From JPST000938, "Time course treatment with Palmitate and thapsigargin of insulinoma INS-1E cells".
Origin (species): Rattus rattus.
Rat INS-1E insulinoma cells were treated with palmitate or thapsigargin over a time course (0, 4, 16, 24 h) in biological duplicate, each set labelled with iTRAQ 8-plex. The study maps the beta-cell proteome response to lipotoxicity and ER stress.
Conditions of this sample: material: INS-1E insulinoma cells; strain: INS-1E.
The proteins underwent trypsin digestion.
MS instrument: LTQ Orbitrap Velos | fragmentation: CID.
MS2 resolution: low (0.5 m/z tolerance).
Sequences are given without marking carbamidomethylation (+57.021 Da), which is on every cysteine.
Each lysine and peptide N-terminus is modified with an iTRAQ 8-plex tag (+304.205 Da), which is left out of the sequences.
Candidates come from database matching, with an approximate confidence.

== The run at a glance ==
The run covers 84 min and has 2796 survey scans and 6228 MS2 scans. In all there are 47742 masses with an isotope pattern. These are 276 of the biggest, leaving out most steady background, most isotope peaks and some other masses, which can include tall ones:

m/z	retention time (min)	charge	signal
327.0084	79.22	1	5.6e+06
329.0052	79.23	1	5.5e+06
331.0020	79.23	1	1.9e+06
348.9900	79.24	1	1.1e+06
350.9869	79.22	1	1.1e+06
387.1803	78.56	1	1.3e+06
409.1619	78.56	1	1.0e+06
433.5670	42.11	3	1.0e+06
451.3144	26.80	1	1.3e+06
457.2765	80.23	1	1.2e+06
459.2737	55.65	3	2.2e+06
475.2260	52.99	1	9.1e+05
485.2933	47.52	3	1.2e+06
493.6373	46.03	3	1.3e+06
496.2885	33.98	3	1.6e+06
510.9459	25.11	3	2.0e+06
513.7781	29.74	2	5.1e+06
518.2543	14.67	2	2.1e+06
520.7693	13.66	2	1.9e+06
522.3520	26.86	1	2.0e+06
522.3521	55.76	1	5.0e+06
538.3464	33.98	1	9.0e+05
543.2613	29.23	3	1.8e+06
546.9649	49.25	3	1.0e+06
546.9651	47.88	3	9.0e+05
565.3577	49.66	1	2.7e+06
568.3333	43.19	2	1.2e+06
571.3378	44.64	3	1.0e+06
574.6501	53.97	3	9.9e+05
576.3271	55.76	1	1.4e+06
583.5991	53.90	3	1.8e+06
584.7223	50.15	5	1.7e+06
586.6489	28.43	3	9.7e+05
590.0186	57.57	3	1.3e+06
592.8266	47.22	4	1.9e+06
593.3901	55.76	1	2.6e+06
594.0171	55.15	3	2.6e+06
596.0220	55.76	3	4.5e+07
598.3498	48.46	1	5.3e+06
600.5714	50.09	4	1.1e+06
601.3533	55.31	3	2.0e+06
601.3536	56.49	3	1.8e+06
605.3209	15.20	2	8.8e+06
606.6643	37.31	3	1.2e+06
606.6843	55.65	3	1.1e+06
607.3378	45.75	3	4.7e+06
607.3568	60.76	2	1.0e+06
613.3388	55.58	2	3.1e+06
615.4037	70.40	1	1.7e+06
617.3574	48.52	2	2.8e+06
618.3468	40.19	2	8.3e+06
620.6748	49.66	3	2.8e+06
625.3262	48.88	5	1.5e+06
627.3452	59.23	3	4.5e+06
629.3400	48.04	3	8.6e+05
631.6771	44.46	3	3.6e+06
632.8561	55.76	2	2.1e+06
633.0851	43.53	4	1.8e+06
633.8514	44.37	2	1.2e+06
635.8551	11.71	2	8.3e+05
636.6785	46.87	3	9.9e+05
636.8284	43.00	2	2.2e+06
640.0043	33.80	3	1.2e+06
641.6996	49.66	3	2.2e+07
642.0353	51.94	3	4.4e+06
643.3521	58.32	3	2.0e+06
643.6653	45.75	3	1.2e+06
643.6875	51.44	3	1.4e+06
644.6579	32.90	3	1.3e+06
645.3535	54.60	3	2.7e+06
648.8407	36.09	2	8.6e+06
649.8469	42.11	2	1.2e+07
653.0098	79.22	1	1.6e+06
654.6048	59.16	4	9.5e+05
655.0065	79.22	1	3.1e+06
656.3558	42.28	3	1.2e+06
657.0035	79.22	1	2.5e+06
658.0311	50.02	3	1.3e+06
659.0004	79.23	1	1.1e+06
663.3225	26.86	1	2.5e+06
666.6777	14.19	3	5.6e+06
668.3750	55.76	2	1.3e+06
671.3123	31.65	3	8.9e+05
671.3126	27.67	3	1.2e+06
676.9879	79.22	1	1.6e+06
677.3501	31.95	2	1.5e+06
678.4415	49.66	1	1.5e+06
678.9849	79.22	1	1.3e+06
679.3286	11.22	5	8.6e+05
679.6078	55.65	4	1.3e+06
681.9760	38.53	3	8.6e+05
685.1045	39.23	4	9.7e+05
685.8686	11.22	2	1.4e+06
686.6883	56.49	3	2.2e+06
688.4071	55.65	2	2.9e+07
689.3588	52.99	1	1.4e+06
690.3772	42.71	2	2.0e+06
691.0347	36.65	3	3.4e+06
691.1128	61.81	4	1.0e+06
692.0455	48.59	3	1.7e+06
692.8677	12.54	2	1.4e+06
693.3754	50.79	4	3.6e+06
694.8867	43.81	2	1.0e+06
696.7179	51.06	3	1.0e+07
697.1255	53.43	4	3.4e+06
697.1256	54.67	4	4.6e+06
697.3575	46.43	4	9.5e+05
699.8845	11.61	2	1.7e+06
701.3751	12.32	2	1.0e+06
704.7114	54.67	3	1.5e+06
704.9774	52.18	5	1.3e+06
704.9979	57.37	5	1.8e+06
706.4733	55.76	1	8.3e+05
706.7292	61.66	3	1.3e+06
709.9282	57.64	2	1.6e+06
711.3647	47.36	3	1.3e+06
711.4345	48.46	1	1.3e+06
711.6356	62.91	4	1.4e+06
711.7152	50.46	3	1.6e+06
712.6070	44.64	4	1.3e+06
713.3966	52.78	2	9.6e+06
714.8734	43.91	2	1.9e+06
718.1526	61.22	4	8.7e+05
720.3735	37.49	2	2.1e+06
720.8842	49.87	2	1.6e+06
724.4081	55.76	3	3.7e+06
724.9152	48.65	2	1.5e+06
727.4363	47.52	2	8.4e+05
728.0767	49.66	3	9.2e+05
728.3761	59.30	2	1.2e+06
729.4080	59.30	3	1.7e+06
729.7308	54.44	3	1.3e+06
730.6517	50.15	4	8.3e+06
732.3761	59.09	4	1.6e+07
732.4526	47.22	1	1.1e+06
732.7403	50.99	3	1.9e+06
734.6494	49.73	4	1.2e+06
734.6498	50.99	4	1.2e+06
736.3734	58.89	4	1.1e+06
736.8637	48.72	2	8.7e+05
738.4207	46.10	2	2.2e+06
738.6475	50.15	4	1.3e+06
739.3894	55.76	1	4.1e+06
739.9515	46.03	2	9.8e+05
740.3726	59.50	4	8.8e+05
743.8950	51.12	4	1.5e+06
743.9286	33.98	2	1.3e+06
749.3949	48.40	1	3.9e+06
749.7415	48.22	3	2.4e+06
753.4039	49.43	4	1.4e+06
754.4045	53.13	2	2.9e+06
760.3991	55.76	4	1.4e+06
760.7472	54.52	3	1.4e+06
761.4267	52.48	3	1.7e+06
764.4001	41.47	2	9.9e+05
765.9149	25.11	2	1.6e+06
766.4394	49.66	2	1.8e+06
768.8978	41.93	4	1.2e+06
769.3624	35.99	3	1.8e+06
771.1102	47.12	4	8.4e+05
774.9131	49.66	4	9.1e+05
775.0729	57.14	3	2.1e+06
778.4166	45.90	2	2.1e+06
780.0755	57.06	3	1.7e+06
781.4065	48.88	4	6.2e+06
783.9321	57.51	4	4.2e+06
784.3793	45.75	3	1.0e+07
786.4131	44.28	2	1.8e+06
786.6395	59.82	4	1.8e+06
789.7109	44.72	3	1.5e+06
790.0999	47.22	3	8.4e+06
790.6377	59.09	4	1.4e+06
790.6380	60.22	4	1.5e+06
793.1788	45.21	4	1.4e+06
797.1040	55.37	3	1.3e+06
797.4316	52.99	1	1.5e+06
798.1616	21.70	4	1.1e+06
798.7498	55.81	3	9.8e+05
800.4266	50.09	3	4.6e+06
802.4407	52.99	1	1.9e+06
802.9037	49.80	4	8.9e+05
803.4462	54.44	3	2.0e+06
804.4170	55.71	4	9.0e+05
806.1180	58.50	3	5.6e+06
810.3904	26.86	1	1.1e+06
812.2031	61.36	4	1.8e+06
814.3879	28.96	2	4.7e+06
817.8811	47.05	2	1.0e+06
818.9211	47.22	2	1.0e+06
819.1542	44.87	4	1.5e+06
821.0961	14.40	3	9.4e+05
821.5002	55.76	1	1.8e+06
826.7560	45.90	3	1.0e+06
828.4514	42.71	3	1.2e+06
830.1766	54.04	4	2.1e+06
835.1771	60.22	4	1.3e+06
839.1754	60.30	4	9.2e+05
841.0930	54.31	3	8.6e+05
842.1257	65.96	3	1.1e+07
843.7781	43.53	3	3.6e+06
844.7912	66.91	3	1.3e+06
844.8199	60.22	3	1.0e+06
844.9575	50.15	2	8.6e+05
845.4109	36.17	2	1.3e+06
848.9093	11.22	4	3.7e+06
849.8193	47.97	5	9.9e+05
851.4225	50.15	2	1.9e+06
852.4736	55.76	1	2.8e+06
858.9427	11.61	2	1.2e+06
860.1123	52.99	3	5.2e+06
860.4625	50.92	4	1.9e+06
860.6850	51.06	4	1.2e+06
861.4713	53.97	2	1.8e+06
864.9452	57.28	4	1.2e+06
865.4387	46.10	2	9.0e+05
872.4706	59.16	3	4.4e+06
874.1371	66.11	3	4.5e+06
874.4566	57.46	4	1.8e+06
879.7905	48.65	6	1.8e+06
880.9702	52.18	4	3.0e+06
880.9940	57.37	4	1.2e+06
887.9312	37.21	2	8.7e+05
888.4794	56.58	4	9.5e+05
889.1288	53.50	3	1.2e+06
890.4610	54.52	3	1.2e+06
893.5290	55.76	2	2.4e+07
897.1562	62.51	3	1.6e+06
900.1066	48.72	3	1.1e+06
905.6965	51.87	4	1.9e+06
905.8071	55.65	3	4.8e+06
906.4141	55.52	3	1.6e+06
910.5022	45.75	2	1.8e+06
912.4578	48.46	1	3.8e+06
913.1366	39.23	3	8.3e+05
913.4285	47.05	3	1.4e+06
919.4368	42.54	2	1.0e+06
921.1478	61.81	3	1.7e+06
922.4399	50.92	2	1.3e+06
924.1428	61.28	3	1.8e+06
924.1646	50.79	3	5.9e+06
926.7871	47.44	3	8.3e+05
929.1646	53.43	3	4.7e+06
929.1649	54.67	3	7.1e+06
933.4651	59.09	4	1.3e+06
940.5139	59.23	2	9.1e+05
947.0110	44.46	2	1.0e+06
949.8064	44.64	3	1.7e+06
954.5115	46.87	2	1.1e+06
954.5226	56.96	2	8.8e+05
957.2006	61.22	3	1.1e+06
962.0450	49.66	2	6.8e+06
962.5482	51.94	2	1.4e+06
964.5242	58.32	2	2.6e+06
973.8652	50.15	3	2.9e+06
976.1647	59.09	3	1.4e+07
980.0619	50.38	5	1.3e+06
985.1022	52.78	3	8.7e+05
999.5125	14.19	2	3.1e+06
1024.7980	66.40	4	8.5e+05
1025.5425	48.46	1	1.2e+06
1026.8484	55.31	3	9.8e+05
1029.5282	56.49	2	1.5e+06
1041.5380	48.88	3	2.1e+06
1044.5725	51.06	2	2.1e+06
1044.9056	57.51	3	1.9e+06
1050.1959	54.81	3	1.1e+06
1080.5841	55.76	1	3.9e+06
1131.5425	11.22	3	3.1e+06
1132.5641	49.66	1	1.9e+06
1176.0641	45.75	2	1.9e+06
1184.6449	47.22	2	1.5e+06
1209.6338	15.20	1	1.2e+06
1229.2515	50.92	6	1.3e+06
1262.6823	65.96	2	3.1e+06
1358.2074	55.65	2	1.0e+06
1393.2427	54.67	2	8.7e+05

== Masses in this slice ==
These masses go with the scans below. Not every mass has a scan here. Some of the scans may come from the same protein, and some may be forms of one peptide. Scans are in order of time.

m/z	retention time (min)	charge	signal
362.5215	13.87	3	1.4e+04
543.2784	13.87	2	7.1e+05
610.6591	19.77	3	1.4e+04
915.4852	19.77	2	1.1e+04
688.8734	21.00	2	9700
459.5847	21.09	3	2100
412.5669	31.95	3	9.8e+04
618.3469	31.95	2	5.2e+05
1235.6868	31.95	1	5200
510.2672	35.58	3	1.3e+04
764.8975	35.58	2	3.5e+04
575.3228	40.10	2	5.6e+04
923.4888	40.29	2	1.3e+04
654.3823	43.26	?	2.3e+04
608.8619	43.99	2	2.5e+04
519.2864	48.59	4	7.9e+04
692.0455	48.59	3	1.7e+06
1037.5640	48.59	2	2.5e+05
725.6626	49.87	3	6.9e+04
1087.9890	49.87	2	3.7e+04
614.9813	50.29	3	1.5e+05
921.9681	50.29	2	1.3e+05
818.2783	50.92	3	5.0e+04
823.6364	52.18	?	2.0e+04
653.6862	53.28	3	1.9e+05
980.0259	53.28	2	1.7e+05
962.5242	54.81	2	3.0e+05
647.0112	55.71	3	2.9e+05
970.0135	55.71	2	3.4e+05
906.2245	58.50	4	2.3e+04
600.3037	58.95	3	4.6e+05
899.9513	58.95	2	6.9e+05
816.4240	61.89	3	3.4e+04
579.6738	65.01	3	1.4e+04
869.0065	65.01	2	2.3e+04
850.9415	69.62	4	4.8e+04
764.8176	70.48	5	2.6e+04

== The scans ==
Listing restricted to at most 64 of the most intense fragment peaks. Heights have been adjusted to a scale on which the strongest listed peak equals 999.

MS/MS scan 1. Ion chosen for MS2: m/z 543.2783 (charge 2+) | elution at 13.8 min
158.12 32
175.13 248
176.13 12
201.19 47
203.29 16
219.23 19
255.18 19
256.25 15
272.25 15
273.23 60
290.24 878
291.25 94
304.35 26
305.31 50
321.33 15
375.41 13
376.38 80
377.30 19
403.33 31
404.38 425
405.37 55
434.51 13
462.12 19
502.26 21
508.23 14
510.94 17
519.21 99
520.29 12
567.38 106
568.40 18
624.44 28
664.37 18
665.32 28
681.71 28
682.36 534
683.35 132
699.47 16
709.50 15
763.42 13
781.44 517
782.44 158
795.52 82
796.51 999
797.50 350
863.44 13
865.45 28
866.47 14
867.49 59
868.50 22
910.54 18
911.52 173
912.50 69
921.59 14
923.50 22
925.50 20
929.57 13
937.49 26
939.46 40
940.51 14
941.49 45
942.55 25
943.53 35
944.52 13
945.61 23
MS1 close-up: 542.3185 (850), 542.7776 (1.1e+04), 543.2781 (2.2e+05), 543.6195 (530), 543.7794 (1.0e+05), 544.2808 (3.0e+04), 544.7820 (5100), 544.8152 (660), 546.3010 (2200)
Match: VYGGDDR (0.99)
Peaks accounted for: 158.12: y1-NH3 | 175.13: y1 | 273.23: y2-NH3 | 290.24: y2 | 376.38: a1 | 404.38: b1 | 502.26: y5-NH3 | 519.21: y5 | 520.29: y5 isotope | 567.38: b2 | 568.40: b2 isotope | 624.44: b3 | 665.32: y6-NH3 | 682.36: y6 | 683.35: y6 isotope | 796.51: b5 | 797.50: b5 isotope | 911.52: b6 | 912.50: b6 isotope

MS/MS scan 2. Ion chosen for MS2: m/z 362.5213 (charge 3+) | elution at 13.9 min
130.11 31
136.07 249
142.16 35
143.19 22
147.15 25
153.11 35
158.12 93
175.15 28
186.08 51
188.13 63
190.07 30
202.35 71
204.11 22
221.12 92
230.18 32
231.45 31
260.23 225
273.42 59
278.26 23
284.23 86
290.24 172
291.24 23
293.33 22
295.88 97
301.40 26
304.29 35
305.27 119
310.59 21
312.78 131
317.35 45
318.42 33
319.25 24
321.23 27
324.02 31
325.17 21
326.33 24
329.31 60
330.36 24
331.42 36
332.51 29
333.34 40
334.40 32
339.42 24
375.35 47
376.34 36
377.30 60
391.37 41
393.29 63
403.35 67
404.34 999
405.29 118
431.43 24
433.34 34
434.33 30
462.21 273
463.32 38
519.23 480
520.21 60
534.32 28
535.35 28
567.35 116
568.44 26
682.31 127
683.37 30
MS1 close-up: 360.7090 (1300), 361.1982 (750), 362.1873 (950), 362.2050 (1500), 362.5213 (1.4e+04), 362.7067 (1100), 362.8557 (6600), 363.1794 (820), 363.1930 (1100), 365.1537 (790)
The same neutral mass as scan 1, at another charge and at about the same time. Shared peaks include that scan's b1, b2, y1, y2, y5 and y6.
Match: VYGGDDR (0.99)
Peaks accounted for: 136.07: imm(Y) | 158.12: y1-NH3 | 175.15: y1 | 260.23: y5++ | 284.23: b2++ | 290.24: y2 | 312.78: b3++ | 404.34: b1 | 462.21: y4 | 463.32: y4 isotope | 519.23: y5 | 520.21: y5 isotope | 567.35: b2 | 568.44: b2 isotope | 682.31: y6 | 683.37: y6 isotope

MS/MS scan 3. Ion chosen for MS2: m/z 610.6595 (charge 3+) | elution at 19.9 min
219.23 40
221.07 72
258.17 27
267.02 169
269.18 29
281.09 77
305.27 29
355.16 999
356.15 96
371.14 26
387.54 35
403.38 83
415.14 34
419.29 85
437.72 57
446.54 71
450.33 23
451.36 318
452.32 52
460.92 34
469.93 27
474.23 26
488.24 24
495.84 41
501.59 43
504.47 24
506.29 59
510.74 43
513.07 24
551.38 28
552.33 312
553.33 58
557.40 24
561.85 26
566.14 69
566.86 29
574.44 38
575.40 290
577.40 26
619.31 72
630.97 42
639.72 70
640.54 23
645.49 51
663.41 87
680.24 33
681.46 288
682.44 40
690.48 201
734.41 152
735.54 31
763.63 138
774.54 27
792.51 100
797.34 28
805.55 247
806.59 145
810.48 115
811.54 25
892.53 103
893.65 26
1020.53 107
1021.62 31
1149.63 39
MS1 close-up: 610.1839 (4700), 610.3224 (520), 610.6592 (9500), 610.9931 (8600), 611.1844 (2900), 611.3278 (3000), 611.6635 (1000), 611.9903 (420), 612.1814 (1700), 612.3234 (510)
Match: NSLDASQEETK (0.99)
Peaks accounted for: 403.38: b5++ | 419.29: b1 | 451.36: y1 | 452.32: y1 isotope | 469.93: y5++ | 506.29: b2 | 552.33: y2 | 553.33: y2 isotope | 575.40: b8++ | 619.31: b3 | 681.46: y3 | 682.44: y3 isotope | 690.48: b10++ | 734.41: b4 | 735.54: b4 isotope | 792.51: y4-H2O | 805.55: b5 | 806.59: b5 isotope | 810.48: y4 | 811.54: y4 isotope | 892.53: b6 | 893.65: b6 isotope | 1020.53: b7 | 1021.62: b7 isotope | 1149.63: b8

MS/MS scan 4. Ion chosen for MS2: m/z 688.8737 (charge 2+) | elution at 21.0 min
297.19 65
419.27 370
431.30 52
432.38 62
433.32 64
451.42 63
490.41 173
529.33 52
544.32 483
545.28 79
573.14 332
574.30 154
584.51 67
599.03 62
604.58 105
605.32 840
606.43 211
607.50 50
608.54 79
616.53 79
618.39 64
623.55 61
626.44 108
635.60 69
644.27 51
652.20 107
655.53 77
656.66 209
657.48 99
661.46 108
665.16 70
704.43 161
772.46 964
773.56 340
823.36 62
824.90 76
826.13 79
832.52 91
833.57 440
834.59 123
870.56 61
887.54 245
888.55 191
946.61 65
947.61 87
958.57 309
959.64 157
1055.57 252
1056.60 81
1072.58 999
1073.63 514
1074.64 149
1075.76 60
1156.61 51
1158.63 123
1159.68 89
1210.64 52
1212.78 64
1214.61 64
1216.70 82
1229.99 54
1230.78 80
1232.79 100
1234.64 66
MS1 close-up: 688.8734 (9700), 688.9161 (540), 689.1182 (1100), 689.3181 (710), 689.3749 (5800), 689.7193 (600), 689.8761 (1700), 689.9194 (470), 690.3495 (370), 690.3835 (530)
Match: NADVELQQR (0.99)
Peaks accounted for: 419.27: b1 | 431.30: y3 | 490.41: b2 | 544.32: y4 | 545.28: y4 isotope | 605.32: b3 | 606.43: b3 isotope | 655.53: y5-H2O | 704.43: b4 | 772.46: y6 | 773.56: y6 isotope | 833.57: b5 | 834.59: b5 isotope | 870.56: y7-NH3 | 887.54: y7 | 946.61: b6 | 958.57: y8 | 959.64: y8 isotope | 1074.64: b7 | 1075.76: b7 isotope

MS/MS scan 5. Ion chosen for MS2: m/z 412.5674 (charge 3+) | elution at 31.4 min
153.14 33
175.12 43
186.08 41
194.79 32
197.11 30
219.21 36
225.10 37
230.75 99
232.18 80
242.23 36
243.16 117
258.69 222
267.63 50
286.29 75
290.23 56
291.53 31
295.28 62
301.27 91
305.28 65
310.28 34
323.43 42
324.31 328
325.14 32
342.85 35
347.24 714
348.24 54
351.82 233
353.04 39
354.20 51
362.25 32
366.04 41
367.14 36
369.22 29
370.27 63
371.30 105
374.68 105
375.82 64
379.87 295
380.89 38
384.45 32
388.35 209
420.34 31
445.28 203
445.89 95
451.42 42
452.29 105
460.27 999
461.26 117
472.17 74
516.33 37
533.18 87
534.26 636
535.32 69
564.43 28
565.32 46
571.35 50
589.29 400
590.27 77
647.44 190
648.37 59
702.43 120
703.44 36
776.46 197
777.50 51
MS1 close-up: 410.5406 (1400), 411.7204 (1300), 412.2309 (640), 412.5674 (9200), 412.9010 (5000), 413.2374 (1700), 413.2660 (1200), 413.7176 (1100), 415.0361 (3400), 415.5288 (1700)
Match: TQLEIN[Deamidated]GR (0.95)
Peaks accounted for: 175.12: y1 | 230.75: y4++ | 232.18: y2 | 295.28: y5++ | 324.31: b3++ | 347.24: y3 | 351.82: y6++ | 379.87: b4-H2O++ | 445.28: b5++ | 460.27: y4 | 461.26: y4 isotope | 516.33: b2-H2O | 534.26: b2 | 535.32: b2 isotope | 589.29: y5 | 590.27: y5 isotope | 647.44: b3 | 648.37: b3 isotope | 702.43: y6 | 703.44: y6 isotope | 776.46: b4 | 777.50: b4 isotope

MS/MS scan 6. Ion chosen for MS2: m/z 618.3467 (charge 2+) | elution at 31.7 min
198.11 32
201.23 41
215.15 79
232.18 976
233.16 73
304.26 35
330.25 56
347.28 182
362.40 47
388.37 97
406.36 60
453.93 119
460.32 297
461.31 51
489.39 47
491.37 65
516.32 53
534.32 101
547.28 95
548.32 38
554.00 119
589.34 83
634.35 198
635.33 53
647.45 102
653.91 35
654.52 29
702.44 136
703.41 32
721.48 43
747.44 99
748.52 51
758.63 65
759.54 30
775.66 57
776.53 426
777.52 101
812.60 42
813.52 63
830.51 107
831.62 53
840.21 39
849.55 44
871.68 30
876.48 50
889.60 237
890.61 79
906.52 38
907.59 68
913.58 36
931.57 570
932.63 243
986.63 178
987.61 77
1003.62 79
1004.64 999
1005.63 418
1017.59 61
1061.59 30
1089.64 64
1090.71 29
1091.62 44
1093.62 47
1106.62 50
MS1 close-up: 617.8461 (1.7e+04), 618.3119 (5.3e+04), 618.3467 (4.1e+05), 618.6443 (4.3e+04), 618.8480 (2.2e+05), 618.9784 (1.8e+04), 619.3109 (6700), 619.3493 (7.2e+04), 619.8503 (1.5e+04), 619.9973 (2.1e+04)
Same neutral mass as scan 5, in a different charge state and at about the same time. The peaks in common include that scan's b2, b3, b4, y2, y3, y4, y5 and y6.
Match: TQLEIN[Deamidated]GR (0.99)
Peaks accounted for: 215.15: y2-NH3 | 232.18: y2 | 330.25: y3-NH3 | 347.28: y3 | 406.36: b1 | 460.32: y4 | 461.31: y4 isotope | 516.32: b2-H2O | 534.32: b2 | 589.34: y5 | 647.45: b3 | 702.44: y6 | 703.41: y6 isotope | 776.53: b4 | 777.52: b4 isotope | 813.52: y7-NH3 | 830.51: y7 | 831.62: y7 isotope | 871.68: b5-H2O | 889.60: b5 | 890.61: b5 isotope | 986.63: b6-H2O | 1004.64: b6 | 1005.63: b6 isotope | 1061.59: b7

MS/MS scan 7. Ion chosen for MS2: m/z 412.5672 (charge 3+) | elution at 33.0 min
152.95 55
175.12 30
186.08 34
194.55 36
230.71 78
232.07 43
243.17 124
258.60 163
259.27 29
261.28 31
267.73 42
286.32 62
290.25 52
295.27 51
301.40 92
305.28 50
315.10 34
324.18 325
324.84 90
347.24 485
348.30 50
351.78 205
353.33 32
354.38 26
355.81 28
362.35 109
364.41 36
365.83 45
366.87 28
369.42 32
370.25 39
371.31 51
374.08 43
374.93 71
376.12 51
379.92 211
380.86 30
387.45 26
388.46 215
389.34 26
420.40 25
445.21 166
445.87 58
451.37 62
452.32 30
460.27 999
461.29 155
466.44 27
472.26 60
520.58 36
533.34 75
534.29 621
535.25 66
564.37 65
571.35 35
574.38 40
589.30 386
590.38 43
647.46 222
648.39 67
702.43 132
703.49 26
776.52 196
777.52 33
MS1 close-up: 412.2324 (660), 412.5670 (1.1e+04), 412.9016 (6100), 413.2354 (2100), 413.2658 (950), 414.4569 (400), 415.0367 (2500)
Same precursor as scan 5, but 2 min later. Recurring here: scan 5's y1, y3, y4, y4++, y5, y5++, y6 and y6++.
Match: TQLEIN[Deamidated]GR (0.95)
Peaks accounted for: 175.12: y1 | 230.71: y4++ | 295.27: y5++ | 324.18: b3++ | 347.24: y3 | 351.78: y6++ | 379.92: b4-H2O++ | 445.21: b5++ | 460.27: y4 | 461.29: y4 isotope | 534.29: b2 | 535.25: b2 isotope | 589.30: y5 | 590.38: y5 isotope | 647.46: b3 | 648.39: b3 isotope | 702.43: y6 | 703.49: y6 isotope | 776.52: b4 | 777.52: b4 isotope

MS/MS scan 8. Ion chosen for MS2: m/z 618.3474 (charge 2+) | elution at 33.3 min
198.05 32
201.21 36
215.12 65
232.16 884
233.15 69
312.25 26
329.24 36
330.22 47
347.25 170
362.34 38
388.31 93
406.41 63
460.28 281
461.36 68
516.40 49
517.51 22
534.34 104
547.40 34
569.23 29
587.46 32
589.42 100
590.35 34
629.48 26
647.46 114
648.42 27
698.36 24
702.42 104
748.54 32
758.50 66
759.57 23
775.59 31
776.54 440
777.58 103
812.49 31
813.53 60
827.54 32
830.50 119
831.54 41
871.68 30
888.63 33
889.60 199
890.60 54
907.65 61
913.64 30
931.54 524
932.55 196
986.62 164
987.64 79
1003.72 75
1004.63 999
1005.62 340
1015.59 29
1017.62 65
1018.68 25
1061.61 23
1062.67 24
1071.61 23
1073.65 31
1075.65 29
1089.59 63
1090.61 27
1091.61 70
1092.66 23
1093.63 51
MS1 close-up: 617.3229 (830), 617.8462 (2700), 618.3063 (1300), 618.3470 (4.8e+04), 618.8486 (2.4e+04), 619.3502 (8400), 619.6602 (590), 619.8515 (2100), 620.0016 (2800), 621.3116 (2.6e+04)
The same neutral mass as scan 5, at another charge, but 2 min later. Recurring here: scan 5's b2, b3, b4, y2, y3, y4, y5 and y6.
Match: TQLEIN[Deamidated]GR (0.99)
Peaks accounted for: 215.12: y2-NH3 | 232.16: y2 | 329.24: y3-H2O | 330.22: y3-NH3 | 347.25: y3 | 406.41: b1 | 460.28: y4 | 461.36: y4 isotope | 516.40: b2-H2O | 517.51: b2-H2O isotope | 534.34: b2 | 589.42: y5 | 590.35: y5 isotope | 629.48: b3-H2O | 647.46: b3 | 648.42: b3 isotope | 702.42: y6 | 748.54: a4 | 758.50: b4-H2O | 776.54: b4 | 777.58: b4 isotope | 812.49: y7-H2O | 813.53: y7-NH3 | 830.50: y7 | 831.54: y7 isotope | 889.60: b5 | 890.60: b5 isotope | 986.62: b6-H2O | 1004.63: b6 | 1005.62: b6 isotope | 1061.61: b7

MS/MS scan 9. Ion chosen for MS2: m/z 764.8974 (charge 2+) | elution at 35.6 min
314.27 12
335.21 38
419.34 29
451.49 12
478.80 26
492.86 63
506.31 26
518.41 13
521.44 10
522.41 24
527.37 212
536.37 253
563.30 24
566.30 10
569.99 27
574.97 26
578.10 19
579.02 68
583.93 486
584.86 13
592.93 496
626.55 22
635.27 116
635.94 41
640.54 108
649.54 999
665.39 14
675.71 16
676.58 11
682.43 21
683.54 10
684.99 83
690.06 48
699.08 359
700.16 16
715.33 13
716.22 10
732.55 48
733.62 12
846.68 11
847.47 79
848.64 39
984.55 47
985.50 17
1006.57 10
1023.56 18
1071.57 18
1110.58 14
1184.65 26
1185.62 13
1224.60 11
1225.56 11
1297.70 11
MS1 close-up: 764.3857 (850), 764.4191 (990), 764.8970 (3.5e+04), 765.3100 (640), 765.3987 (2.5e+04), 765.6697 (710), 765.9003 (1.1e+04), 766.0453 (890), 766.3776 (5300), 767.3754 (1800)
Match: NSPEDHSLLVN (0.99)
Peaks accounted for: 419.34: b1 | 492.86: b6++ | 506.31: b2 | 527.37: y5-H2O | 536.37: b7++ | 583.93: b8-H2O++ | 592.93: b8++ | 640.54: b9-H2O++ | 649.54: b9++ | 682.43: y6 | 683.54: y6 isotope | 699.08: b10++ | 732.55: b4 | 733.62: b4 isotope | 847.47: b5 | 848.64: b5 isotope | 984.55: b6 | 985.50: b6 isotope | 1071.57: b7 | 1184.65: b8 | 1185.62: b8 isotope | 1297.70: b9

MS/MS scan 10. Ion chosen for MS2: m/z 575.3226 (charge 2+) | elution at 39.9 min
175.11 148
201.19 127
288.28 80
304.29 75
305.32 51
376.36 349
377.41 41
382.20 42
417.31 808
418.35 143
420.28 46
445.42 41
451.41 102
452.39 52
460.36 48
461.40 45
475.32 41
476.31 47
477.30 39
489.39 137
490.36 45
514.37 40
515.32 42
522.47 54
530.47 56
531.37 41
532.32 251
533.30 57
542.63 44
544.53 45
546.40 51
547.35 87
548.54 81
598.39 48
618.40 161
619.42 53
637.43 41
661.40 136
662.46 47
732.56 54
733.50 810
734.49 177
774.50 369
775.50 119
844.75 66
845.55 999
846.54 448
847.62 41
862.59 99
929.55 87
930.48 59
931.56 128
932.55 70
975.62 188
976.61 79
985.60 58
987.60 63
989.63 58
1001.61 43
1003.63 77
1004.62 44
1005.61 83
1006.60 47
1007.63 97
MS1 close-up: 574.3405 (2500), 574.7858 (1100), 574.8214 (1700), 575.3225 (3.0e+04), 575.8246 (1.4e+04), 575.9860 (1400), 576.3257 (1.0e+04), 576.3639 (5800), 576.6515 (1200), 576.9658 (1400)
Match: ALEDIER (0.50) or ALEDLER (0.50)
Mass alone cannot separate the I and L versions.
Peaks accounted for, assuming the first: 175.11: y1 | 304.29: y2 | 376.36: b1 | 377.41: b1 isotope | 417.31: y3 | 418.35: y3 isotope | 489.39: b2 | 490.36: b2 isotope | 514.37: y4-H2O | 515.32: y4-NH3 | 532.32: y4 | 533.30: y4 isotope | 618.40: b3 | 619.42: b3 isotope | 661.40: y5 | 662.46: y5 isotope | 733.50: b4 | 734.49: b4 isotope | 774.50: y6 | 775.50: y6 isotope | 975.62: b6 | 976.61: b6 isotope

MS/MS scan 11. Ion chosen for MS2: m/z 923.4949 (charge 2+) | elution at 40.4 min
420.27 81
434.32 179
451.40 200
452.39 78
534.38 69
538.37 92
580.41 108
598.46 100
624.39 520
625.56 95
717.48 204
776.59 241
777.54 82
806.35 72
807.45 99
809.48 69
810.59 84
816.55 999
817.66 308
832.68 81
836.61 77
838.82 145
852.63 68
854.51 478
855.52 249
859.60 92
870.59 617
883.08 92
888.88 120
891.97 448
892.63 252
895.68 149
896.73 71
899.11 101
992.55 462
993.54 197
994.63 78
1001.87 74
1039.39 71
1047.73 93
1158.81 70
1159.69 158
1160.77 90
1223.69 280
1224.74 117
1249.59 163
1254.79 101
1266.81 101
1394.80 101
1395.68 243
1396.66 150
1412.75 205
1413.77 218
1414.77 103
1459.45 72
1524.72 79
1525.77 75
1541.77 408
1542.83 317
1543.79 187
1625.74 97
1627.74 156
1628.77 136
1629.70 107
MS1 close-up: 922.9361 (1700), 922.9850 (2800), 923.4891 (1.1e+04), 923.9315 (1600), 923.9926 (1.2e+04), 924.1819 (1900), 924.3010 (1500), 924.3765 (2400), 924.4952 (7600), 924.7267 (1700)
Match: EGTFDANNLEK (0.98)
Peaks accounted for: 434.32: b1 | 451.40: y1 | 452.39: y1 isotope | 580.41: y2 | 807.45: y4 | 836.61: b5-H2O | 854.51: b5 | 855.52: b5 isotope | 992.55: y6 | 993.54: y6 isotope | 1039.39: b7 | 1249.59: b9-NH3 | 1254.79: y8 | 1266.81: b9 | 1394.80: y10-H2O | 1395.68: b10 | 1396.66: b10 isotope | 1412.75: y10 | 1413.77: y10 isotope

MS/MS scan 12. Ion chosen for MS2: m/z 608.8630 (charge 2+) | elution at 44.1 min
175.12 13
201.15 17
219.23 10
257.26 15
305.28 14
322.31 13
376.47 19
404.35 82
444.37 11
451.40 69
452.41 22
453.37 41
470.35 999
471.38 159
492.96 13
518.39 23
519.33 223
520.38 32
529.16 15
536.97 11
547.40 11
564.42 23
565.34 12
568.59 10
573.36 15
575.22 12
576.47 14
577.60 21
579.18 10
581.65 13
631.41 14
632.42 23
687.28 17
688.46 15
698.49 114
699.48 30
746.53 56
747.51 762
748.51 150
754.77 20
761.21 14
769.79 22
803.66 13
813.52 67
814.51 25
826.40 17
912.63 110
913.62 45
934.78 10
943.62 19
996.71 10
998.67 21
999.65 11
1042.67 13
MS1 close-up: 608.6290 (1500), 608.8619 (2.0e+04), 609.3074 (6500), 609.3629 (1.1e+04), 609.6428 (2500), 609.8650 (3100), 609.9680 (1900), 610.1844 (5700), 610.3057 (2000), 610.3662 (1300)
Match: VDLDPVVR (0.99)
Peaks accounted for: 404.35: b1 | 453.37: y4-NH3 | 470.35: y4 | 471.38: y4 isotope | 519.33: b2 | 520.38: b2 isotope | 632.42: b3 | 698.49: y6 | 699.48: y6 isotope | 747.51: b4 | 748.51: b4 isotope | 813.52: y7 | 814.51: y7 isotope

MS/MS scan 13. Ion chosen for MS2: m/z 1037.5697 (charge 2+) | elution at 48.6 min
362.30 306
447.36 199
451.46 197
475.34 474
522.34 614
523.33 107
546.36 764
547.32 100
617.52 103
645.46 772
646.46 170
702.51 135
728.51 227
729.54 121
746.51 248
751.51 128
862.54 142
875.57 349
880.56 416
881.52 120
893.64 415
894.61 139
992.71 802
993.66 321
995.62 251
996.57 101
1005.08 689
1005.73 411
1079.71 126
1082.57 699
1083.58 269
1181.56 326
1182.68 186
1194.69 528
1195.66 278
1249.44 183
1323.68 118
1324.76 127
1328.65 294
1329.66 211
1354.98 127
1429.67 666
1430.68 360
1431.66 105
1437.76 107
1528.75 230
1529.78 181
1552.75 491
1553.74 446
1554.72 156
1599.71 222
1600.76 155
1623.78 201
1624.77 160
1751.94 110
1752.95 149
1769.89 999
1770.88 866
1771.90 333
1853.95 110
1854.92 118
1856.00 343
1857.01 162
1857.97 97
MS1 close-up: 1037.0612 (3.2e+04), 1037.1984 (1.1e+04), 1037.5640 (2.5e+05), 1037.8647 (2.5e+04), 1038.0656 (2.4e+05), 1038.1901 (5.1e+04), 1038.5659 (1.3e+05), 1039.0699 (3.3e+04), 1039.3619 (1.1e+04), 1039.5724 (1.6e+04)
Match: GLAVTFVSDENDAK (0.99)
Peaks accounted for: 362.30: b1 | 447.36: a2 | 451.46: y1 | 475.34: b2 | 522.34: y2 | 523.33: y2 isotope | 546.36: b3 | 547.32: b3 isotope | 617.52: a4 | 645.46: b4 | 646.46: b4 isotope | 728.51: b5-H2O | 729.54: b5-H2O isotope | 746.51: b5 | 751.51: y4 | 862.54: y5-H2O | 875.57: b6-H2O | 880.56: y5 | 881.52: y5 isotope | 893.64: b6 | 894.61: b6 isotope | 992.71: b7 | 993.66: b7 isotope | 995.62: y6 | 996.57: y6 isotope | 1079.71: b8 | 1082.57: y7 | 1083.58: y7 isotope | 1181.56: y8 | 1182.68: y8 isotope | 1194.69: b9 | 1195.66: b9 isotope | 1323.68: b10 | 1328.65: y9 | 1329.66: y9 isotope | 1429.67: y10 | 1430.68: y10 isotope | 1437.76: b11 | 1528.75: y11 | 1529.78: y11 isotope | 1552.75: b12 | 1553.74: b12 isotope | 1599.71: y12 | 1600.76: y12 isotope | 1623.78: b13 | 1624.77: b13 isotope

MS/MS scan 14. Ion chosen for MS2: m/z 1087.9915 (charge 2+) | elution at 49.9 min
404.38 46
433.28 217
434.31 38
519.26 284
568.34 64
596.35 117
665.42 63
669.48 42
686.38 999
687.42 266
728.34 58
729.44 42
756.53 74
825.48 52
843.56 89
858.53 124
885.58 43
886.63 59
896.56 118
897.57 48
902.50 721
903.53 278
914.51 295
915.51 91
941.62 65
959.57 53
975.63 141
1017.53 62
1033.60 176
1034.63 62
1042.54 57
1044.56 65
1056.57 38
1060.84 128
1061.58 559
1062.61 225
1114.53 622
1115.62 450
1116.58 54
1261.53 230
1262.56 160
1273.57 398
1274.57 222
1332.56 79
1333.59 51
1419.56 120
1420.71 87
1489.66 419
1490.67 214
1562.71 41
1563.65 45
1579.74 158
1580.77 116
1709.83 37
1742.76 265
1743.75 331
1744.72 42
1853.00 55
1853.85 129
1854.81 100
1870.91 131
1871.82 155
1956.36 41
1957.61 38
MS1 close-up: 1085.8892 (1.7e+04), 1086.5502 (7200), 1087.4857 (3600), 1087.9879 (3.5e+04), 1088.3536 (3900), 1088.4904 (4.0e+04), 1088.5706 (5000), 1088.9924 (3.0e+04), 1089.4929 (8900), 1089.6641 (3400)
Match: QYCSAFPDTDGYFGSR (0.99)
Peaks accounted for: 433.28: b1 | 434.31: b1 isotope | 568.34: a2 | 596.35: b2 | 669.48: y6-NH3 | 686.38: y6 | 687.42: y6 isotope | 728.34: a3 | 756.53: b3 | 825.48: b4-H2O | 843.56: b4 | 886.63: a5 | 896.56: b5-H2O | 902.50: y8 | 903.53: y8 isotope | 914.51: b5 | 915.51: b5 isotope | 1017.53: y9 | 1033.60: a6 | 1044.56: b6-NH3 | 1061.58: b6 | 1062.61: b6 isotope | 1114.53: y10 | 1115.62: y10 isotope | 1261.53: y11 | 1262.56: y11 isotope | 1273.57: b8 | 1274.57: b8 isotope | 1332.56: y12 | 1333.59: y12 isotope | 1419.56: y13 | 1420.71: y13 isotope | 1489.66: b10 | 1490.67: b10 isotope | 1562.71: y14-NH3 | 1563.65: y14-NH3 isotope | 1579.74: y14 | 1580.77: y14 isotope | 1709.83: b12 | 1742.76: y15 | 1743.75: y15 isotope

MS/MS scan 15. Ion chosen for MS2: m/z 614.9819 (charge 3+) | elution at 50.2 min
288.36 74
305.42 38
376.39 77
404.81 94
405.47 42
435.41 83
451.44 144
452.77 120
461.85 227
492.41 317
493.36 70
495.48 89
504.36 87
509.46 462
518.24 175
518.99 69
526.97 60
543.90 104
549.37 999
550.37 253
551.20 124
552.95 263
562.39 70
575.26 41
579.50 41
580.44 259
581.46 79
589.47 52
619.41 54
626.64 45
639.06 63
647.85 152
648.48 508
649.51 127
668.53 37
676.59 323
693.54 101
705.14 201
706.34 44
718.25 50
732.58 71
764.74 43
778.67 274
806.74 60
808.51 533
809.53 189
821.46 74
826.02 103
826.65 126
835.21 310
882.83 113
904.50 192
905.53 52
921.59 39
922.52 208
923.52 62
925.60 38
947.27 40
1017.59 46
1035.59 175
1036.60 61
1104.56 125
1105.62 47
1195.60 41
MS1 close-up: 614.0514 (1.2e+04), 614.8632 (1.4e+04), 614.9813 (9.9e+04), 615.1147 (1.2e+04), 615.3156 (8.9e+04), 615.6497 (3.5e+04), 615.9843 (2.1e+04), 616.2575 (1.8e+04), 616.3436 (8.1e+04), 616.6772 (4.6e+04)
Match: AQDSDTLCVGGFIR (0.99)
Peaks accounted for: 288.36: y2 | 376.39: b1 | 404.81: y7++ | 435.41: y3 | 492.41: y4 | 493.36: y4 isotope | 504.36: b2 | 509.46: b7-H2O++ | 518.24: b7++ | 549.37: y5 | 550.37: y5 isotope | 589.47: b8-H2O++ | 619.41: b3 | 639.06: b9-H2O++ | 647.85: b9++ | 648.48: y6 | 649.51: y6 isotope | 676.59: b10++ | 705.14: b11++ | 778.67: b12++ | 808.51: y7 | 809.53: y7 isotope | 821.46: b5 | 826.02: b13-H2O++ | 835.21: b13++ | 904.50: b6-H2O or y8-NH3 | 921.59: y8 | 922.52: b6 | 923.52: b6 isotope | 1017.59: b7-H2O | 1035.59: b7 | 1036.60: b7 isotope | 1195.60: b8

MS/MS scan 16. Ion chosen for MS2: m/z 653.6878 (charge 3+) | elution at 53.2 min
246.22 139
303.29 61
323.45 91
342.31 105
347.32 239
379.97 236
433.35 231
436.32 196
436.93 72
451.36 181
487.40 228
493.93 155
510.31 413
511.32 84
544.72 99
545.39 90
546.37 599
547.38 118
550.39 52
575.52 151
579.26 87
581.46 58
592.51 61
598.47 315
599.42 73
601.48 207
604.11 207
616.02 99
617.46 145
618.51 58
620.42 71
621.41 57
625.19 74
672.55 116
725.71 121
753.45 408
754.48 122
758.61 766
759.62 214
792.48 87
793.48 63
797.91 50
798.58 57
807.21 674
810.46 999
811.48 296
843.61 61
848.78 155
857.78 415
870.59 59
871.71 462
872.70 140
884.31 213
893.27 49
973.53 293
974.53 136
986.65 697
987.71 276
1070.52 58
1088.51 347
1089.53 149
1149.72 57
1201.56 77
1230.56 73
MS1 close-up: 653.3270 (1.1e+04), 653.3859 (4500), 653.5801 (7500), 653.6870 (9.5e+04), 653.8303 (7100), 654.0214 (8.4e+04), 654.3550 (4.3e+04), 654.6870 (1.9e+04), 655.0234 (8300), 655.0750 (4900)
Match: QLVLIDYGDQYTAR (0.99)
Peaks accounted for: 246.22: y2 | 323.45: b3++ | 347.32: y3 | 379.97: b4++ | 433.35: b1 | 487.40: y8++ | 493.93: b6++ | 510.31: y4 | 511.32: y4 isotope | 544.72: y9++ | 546.37: b2 | 547.38: b2 isotope | 575.52: b7++ | 592.51: y10-H2O++ | 601.48: y10++ | 604.11: b8++ | 617.46: a3 | 620.42: y5-H2O | 725.71: b10++ | 753.45: y6 | 754.48: y6 isotope | 758.61: b4 | 759.62: b4 isotope | 792.48: y7-H2O | 797.91: b11-H2O++ | 807.21: b11++ | 810.46: y7 | 811.48: y7 isotope | 843.61: a5 | 857.78: b12++ | 871.71: b5 | 872.70: b5 isotope | 893.27: b13++ | 973.53: y8 | 974.53: y8 isotope | 986.65: b6 | 987.71: b6 isotope | 1070.52: y9-H2O | 1088.51: y9 | 1089.53: y9 isotope | 1149.72: b7 | 1201.56: y10

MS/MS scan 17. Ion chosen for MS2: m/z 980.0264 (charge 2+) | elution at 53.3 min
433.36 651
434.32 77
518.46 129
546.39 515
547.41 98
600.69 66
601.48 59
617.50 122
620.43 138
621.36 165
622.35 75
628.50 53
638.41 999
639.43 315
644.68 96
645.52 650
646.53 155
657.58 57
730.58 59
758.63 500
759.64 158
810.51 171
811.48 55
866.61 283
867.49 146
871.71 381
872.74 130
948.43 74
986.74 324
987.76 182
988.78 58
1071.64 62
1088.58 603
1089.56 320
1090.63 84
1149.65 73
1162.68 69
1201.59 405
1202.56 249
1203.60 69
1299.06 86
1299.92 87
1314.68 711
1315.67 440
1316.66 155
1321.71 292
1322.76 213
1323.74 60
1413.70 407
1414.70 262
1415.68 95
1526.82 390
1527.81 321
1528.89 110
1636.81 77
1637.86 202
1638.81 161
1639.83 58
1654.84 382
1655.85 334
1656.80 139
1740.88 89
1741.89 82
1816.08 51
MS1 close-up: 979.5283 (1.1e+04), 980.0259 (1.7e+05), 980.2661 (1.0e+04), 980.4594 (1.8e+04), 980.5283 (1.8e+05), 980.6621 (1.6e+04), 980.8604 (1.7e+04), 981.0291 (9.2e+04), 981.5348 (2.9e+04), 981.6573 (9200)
Same neutral mass as scan 16, in a different charge state and at about the same time. The peaks in common include scan 16's b2, b4, b5, b6, b7, y7, y9 and y10.
Match: QLVLIDYGDQYTAR (0.99)
Peaks accounted for: 433.36: b1 | 434.32: b1 isotope | 518.46: a2 | 546.39: b2 | 547.41: b2 isotope | 617.50: a3 | 620.43: y5-H2O | 621.36: y5-NH3 | 622.35: y5-NH3 isotope | 628.50: b3-NH3 | 638.41: y5 | 639.43: y5 isotope | 645.52: b3 | 646.53: b3 isotope | 730.58: a4 | 758.63: b4 | 759.64: b4 isotope | 810.51: y7 | 811.48: y7 isotope | 871.71: b5 | 872.74: b5 isotope | 986.74: b6 | 987.76: b6 isotope | 1071.64: y9-NH3 | 1088.58: y9 | 1089.56: y9 isotope | 1149.65: b7 | 1201.59: y10 | 1202.56: y10 isotope | 1314.68: y11 | 1315.67: y11 isotope | 1321.71: b9 | 1322.76: b9 isotope | 1413.70: y12 | 1414.70: y12 isotope | 1526.82: y13 | 1527.81: y13 isotope

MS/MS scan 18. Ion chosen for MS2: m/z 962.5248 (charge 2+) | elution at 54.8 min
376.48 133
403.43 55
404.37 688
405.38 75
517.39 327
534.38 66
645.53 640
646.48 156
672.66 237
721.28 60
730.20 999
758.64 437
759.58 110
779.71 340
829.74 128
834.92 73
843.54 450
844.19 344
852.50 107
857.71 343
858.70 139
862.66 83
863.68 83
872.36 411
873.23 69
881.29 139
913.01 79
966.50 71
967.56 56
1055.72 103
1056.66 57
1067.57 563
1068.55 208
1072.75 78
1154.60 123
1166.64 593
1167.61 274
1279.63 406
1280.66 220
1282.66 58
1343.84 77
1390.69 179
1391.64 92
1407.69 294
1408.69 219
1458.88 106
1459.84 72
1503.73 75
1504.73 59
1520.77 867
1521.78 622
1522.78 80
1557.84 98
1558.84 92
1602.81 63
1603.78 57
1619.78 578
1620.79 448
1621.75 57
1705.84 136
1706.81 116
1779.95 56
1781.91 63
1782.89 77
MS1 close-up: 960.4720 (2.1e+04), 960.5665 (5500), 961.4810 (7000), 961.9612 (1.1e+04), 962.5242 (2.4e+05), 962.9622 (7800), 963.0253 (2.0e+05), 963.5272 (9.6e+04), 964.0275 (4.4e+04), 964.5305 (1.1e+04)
Match: VLQIVTNRDDVQGY (0.99)
Peaks accounted for: 376.48: a1 | 404.37: b1 | 405.38: b1 isotope | 517.39: b2 | 534.38: y9++ | 645.53: b3 | 646.48: b3 isotope | 672.66: b9++ | 730.20: b10++ | 758.64: b4 | 759.58: b4 isotope | 779.71: b11++ | 829.74: a5 | 843.54: b12++ | 852.50: y7 | 857.71: b5 | 858.70: b5 isotope | 872.36: b13++ | 966.50: y8 | 1055.72: b7-NH3 | 1056.66: b7-NH3 isotope | 1067.57: y9 | 1068.55: y9 isotope | 1072.75: b7 | 1166.64: y10 | 1167.61: y10 isotope | 1279.63: y11 | 1280.66: y11 isotope | 1343.84: b9 | 1390.69: y12-NH3 | 1391.64: y12-NH3 isotope | 1407.69: y12 | 1408.69: y12 isotope | 1458.88: b10 | 1459.84: b10 isotope | 1503.73: y13-NH3 | 1504.73: y13-NH3 isotope | 1520.77: y13 | 1521.78: y13 isotope | 1557.84: b11 | 1558.84: b11 isotope

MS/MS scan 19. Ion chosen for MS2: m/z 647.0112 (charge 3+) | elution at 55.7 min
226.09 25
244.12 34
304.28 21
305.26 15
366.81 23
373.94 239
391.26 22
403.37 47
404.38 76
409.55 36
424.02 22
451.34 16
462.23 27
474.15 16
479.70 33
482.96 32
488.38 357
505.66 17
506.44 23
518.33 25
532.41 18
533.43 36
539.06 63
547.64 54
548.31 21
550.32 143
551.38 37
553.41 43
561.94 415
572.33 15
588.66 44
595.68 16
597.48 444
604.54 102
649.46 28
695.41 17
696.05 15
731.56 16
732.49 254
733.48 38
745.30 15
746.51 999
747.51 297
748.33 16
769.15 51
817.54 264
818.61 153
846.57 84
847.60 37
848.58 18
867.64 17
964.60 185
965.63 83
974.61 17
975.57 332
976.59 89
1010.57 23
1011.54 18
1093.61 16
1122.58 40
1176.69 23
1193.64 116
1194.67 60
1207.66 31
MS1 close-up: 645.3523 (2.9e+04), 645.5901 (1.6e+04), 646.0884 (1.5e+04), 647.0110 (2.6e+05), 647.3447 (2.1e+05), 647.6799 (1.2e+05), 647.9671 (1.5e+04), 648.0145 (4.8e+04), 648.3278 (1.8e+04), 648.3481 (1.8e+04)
Match: VNDVNEFAPVFVER (0.99)
Peaks accounted for: 304.28: y2 | 373.94: y6++ | 403.37: y3 | 404.38: b1 | 409.55: y7++ | 482.96: y8++ | 488.38: b6++ | 518.33: b2 | 533.43: y4-NH3 | 547.64: y9++ | 550.32: y4 | 551.38: y4 isotope | 561.94: b7++ | 597.48: b8++ | 604.54: y10++ | 649.46: y5 | 732.49: b4 | 733.48: b4 isotope | 746.51: y6 | 747.51: y6 isotope | 769.15: b11++ | 817.54: y7 | 846.57: b5 | 847.60: b5 isotope | 964.60: y8 | 965.63: y8 isotope | 975.57: b6 | 976.59: b6 isotope | 1093.61: y9 | 1122.58: b7 | 1176.69: b8-NH3 | 1193.64: b8 | 1194.67: b8 isotope | 1207.66: y10

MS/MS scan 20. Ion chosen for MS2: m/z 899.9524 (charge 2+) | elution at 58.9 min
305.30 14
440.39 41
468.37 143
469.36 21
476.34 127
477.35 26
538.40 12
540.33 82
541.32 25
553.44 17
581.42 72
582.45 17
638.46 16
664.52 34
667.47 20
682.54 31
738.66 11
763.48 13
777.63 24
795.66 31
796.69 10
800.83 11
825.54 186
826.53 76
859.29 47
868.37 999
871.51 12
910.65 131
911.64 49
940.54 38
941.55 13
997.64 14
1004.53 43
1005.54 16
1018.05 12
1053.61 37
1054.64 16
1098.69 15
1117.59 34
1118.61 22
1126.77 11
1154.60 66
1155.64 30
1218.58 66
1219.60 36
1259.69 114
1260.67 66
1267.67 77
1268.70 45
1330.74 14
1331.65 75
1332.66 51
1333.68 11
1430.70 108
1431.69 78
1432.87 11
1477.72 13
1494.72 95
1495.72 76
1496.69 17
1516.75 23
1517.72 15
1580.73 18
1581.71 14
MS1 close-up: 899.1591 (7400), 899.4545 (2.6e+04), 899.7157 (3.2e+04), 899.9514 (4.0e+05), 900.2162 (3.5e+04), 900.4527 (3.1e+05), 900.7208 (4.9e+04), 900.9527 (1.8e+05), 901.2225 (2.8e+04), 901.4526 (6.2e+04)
Match: YLTLDSFDAM[Oxidation]FR (0.99)
Peaks accounted for: 440.39: a1 | 468.37: b1 | 540.33: y4 | 541.32: y4 isotope | 553.44: a2 | 581.42: b2 | 582.45: b2 isotope | 664.52: b3-H2O | 682.54: b3 | 777.63: b4-H2O | 795.66: b4 | 796.69: b4 isotope | 910.65: b5 | 911.64: b5 isotope | 997.64: b6 | 1004.53: y8 | 1005.54: y8 isotope | 1117.59: y9 | 1118.61: y9 isotope | 1218.58: y10 | 1219.60: y10 isotope | 1259.69: b8 | 1260.67: b8 isotope | 1330.74: b9 | 1331.65: y11 | 1332.66: y11 isotope

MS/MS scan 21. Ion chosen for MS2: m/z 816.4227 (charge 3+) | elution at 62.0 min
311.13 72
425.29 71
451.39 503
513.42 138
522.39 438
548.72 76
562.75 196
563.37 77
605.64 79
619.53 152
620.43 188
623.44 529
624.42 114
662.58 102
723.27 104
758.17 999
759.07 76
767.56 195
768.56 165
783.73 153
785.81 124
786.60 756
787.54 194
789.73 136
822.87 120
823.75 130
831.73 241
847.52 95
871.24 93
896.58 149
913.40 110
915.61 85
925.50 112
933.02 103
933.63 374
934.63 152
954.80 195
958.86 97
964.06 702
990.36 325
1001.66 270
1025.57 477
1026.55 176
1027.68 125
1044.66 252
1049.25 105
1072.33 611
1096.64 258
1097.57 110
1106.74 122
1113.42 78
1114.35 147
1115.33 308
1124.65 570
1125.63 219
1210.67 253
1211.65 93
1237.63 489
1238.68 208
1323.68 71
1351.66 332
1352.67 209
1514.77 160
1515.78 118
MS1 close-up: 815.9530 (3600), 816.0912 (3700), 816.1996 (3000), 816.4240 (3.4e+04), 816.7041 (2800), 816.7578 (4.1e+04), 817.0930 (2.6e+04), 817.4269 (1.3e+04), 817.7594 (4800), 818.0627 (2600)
Match: SDIFEEVLNYM[Oxidation]YTAK (0.99)
Peaks accounted for: 451.39: y1 | 513.42: b6++ | 522.39: y2 | 548.72: y6++ | 562.75: b7++ | 619.53: b8++ | 620.43: b3 | 623.44: y3 | 624.42: y3 isotope | 662.58: y8++ | 758.17: b10++ | 767.56: b4 or y10-H2O++ | 786.60: y4 | 787.54: y4 isotope | 831.73: b11++ | 896.58: b5 | 913.40: b12++ | 915.61: y5-H2O | 933.63: y5 | 934.63: y5 isotope | 990.36: b14-H2O++ | 1025.57: b6 | 1026.55: b6 isotope | 1096.64: y6 | 1097.57: y6 isotope | 1124.65: b7 | 1125.63: b7 isotope | 1210.67: y7 | 1211.65: y7 isotope | 1237.63: b8 | 1238.68: b8 isotope | 1323.68: y8 | 1351.66: b9 | 1352.67: b9 isotope | 1514.77: b10 | 1515.78: b10 isotope

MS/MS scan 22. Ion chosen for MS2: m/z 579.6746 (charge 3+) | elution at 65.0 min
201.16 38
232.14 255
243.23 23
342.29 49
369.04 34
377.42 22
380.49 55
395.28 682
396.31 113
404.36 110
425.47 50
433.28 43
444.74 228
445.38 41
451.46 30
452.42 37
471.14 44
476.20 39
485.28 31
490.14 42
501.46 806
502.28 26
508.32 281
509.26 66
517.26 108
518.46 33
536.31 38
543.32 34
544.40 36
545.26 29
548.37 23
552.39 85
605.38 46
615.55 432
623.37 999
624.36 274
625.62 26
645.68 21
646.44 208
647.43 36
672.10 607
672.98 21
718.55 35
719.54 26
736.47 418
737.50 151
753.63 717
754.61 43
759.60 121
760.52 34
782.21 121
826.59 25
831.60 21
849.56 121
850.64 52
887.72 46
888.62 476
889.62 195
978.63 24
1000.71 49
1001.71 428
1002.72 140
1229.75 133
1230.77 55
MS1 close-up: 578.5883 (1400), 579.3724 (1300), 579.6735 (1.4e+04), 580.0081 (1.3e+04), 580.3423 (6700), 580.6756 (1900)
Match: VLELEILDLYGR (0.99)
Peaks accounted for: 232.14: y2 | 395.28: y3 | 396.31: y3 isotope | 404.36: b1 | 425.47: y7++ | 444.74: b5++ | 501.46: b6++ | 508.32: y4 | 509.26: y4 isotope | 605.38: y5-H2O | 615.55: b8++ | 623.37: y5 | 624.36: y5 isotope | 646.44: b3 | 647.43: b3 isotope | 672.10: b9++ | 736.47: y6 | 737.50: y6 isotope | 753.63: b10++ | 759.60: b4 | 760.52: b4 isotope | 782.21: b11++ | 849.56: y7 | 850.64: y7 isotope | 888.62: b5 | 889.62: b5 isotope | 978.63: y8 | 1001.71: b6 | 1002.72: b6 isotope | 1229.75: b8 | 1230.77: b8 isotope

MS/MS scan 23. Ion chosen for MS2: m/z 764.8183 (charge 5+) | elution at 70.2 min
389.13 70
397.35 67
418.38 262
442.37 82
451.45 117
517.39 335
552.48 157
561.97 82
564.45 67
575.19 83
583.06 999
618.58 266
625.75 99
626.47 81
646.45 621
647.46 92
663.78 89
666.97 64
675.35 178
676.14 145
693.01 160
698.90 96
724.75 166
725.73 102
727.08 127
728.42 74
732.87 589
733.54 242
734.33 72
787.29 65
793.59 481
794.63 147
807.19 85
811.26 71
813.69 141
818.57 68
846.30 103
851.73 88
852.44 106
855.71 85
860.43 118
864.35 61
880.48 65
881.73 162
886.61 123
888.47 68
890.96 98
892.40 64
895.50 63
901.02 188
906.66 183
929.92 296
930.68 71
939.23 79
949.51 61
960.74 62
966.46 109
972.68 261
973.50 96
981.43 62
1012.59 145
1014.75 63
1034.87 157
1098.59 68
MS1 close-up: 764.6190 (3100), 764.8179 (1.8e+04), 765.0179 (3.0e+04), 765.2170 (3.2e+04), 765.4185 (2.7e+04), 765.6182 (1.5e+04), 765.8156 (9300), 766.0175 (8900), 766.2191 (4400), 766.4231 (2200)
Match: IVEFLQSFDEITAM[Oxidation]T[Dehydrated]GDGVNDAPALKK (0.30) or IVEFLQSFDEITAM[Oxidation]TGD[Dehydrated]GVNDAPALKK (0.15) or IVEFLQSFDEIT[Dehydrated]AM[Oxidation]TGDGVNDAPALKK (0.15) or IVEFLQS[Dehydrated]FDEITAM[Oxidation]TGDGVNDAPALKK (0.15) or anything else (0.25)
The peaks do not settle the modification site.
Peaks accounted for, assuming the first: 418.38: b1 | 442.37: y2++ | 451.45: y1 | 517.39: b2 | 583.06: y5++ | 618.58: a3 or y6++ | 646.45: b3 | 647.46: b3 isotope | 732.87: y16+++ or y8++ | 793.59: b4 | 794.63: b4 isotope | 811.26: y10++ | 906.66: b5 | 1014.75: b15++

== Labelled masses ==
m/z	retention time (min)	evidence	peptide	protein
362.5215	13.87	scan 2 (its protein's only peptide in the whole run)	VYGGDDR	Hagh (rests on one peptide)
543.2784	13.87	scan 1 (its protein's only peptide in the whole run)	VYGGDDR	Hagh (rests on one peptide)
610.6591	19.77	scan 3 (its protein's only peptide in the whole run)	NSLDASQEETK	Chd7 (rests on one peptide)
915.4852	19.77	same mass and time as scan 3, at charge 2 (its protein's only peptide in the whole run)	NSLDASQEETK	Chd7 (rests on one peptide)
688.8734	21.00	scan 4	NADVELQQR	Ap2a1
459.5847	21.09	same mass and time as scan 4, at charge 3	NADVELQQR	Ap2a1
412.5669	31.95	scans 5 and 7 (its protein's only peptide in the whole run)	TQLEIN[Deamidated]GR	Mbnl1 (or a close relative) (rests on one peptide)
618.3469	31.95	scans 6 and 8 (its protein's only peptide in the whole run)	TQLEIN[Deamidated]GR	Mbnl1 (or a close relative) (rests on one peptide)
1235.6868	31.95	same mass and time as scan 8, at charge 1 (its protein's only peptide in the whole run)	TQLEIN[Deamidated]GR	Mbnl1 (or a close relative) (rests on one peptide)
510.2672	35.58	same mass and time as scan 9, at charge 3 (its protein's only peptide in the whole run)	NSPEDHSLLVN	Mcoln1 (rests on one peptide)
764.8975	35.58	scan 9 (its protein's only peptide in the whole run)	NSPEDHSLLVN	Mcoln1 (rests on one peptide)
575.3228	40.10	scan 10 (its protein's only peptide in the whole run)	ALEDIER (I or L uncertain)	Klc3 (or a close relative) (rests on one peptide)
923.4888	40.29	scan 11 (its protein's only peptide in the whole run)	EGTFDANNLEK	Mrpl41 (rests on one peptide)
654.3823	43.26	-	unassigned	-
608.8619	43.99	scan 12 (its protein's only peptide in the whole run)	VDLDPVVR	Ccdc71l (rests on one peptide)
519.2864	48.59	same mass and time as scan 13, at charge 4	GLAVTFVSDENDAK	Ddx39a
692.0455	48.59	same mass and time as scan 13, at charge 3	GLAVTFVSDENDAK	Ddx39a
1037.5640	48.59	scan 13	GLAVTFVSDENDAK	Ddx39a
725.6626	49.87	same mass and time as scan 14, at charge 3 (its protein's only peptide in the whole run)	QYCSAFPDTDGYFGSR	Pcif1 (rests on one peptide)
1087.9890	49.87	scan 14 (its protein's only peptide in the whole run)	QYCSAFPDTDGYFGSR	Pcif1 (rests on one peptide)
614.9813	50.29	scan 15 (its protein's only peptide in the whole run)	AQDSDTLCVGGFIR	Ankrd50 (rests on one peptide)
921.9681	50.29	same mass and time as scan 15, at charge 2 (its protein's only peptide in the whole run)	AQDSDTLCVGGFIR	Ankrd50 (rests on one peptide)
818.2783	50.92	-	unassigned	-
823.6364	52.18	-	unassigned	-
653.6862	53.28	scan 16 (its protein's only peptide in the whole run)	QLVLIDYGDQYTAR	Nme7 (rests on one peptide)
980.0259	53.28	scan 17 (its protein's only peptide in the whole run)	QLVLIDYGDQYTAR	Nme7 (rests on one peptide)
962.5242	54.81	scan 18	VLQIVTNRDDVQGY	Ap2a1
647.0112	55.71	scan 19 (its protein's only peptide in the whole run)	VNDVNEFAPVFVER	Clstn3 (rests on one peptide)
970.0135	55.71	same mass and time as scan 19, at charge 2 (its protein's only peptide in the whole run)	VNDVNEFAPVFVER	Clstn3 (rests on one peptide)
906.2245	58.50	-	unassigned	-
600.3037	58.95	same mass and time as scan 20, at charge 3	YLTLDSFDAM[Oxidation]FR	Cyfip1
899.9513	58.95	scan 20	YLTLDSFDAM[Oxidation]FR	Cyfip1
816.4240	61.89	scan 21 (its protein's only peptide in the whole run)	SDIFEEVLNYM[Oxidation]YTAK	Zbtb14 (rests on one peptide)
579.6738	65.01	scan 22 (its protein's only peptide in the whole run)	VLELEILDLYGR	Tsc1 (rests on one peptide)
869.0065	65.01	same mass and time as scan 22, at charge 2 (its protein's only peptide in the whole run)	VLELEILDLYGR	Tsc1 (rests on one peptide)
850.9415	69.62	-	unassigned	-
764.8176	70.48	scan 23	IVEFLQSFDEITAM[Oxidation]T[Dehydrated]GDGVNDAPALKK (only a guess)	Atp2a2, if the peptide is right

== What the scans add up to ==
- Scans 4 and 18: 2 peptides of AP-2 complex subunit alpha (Ap2a1, A0A8I6A4J2, Rattus norvegicus). These scans cover residues 500-513 and 606-614 of its 1017 residues.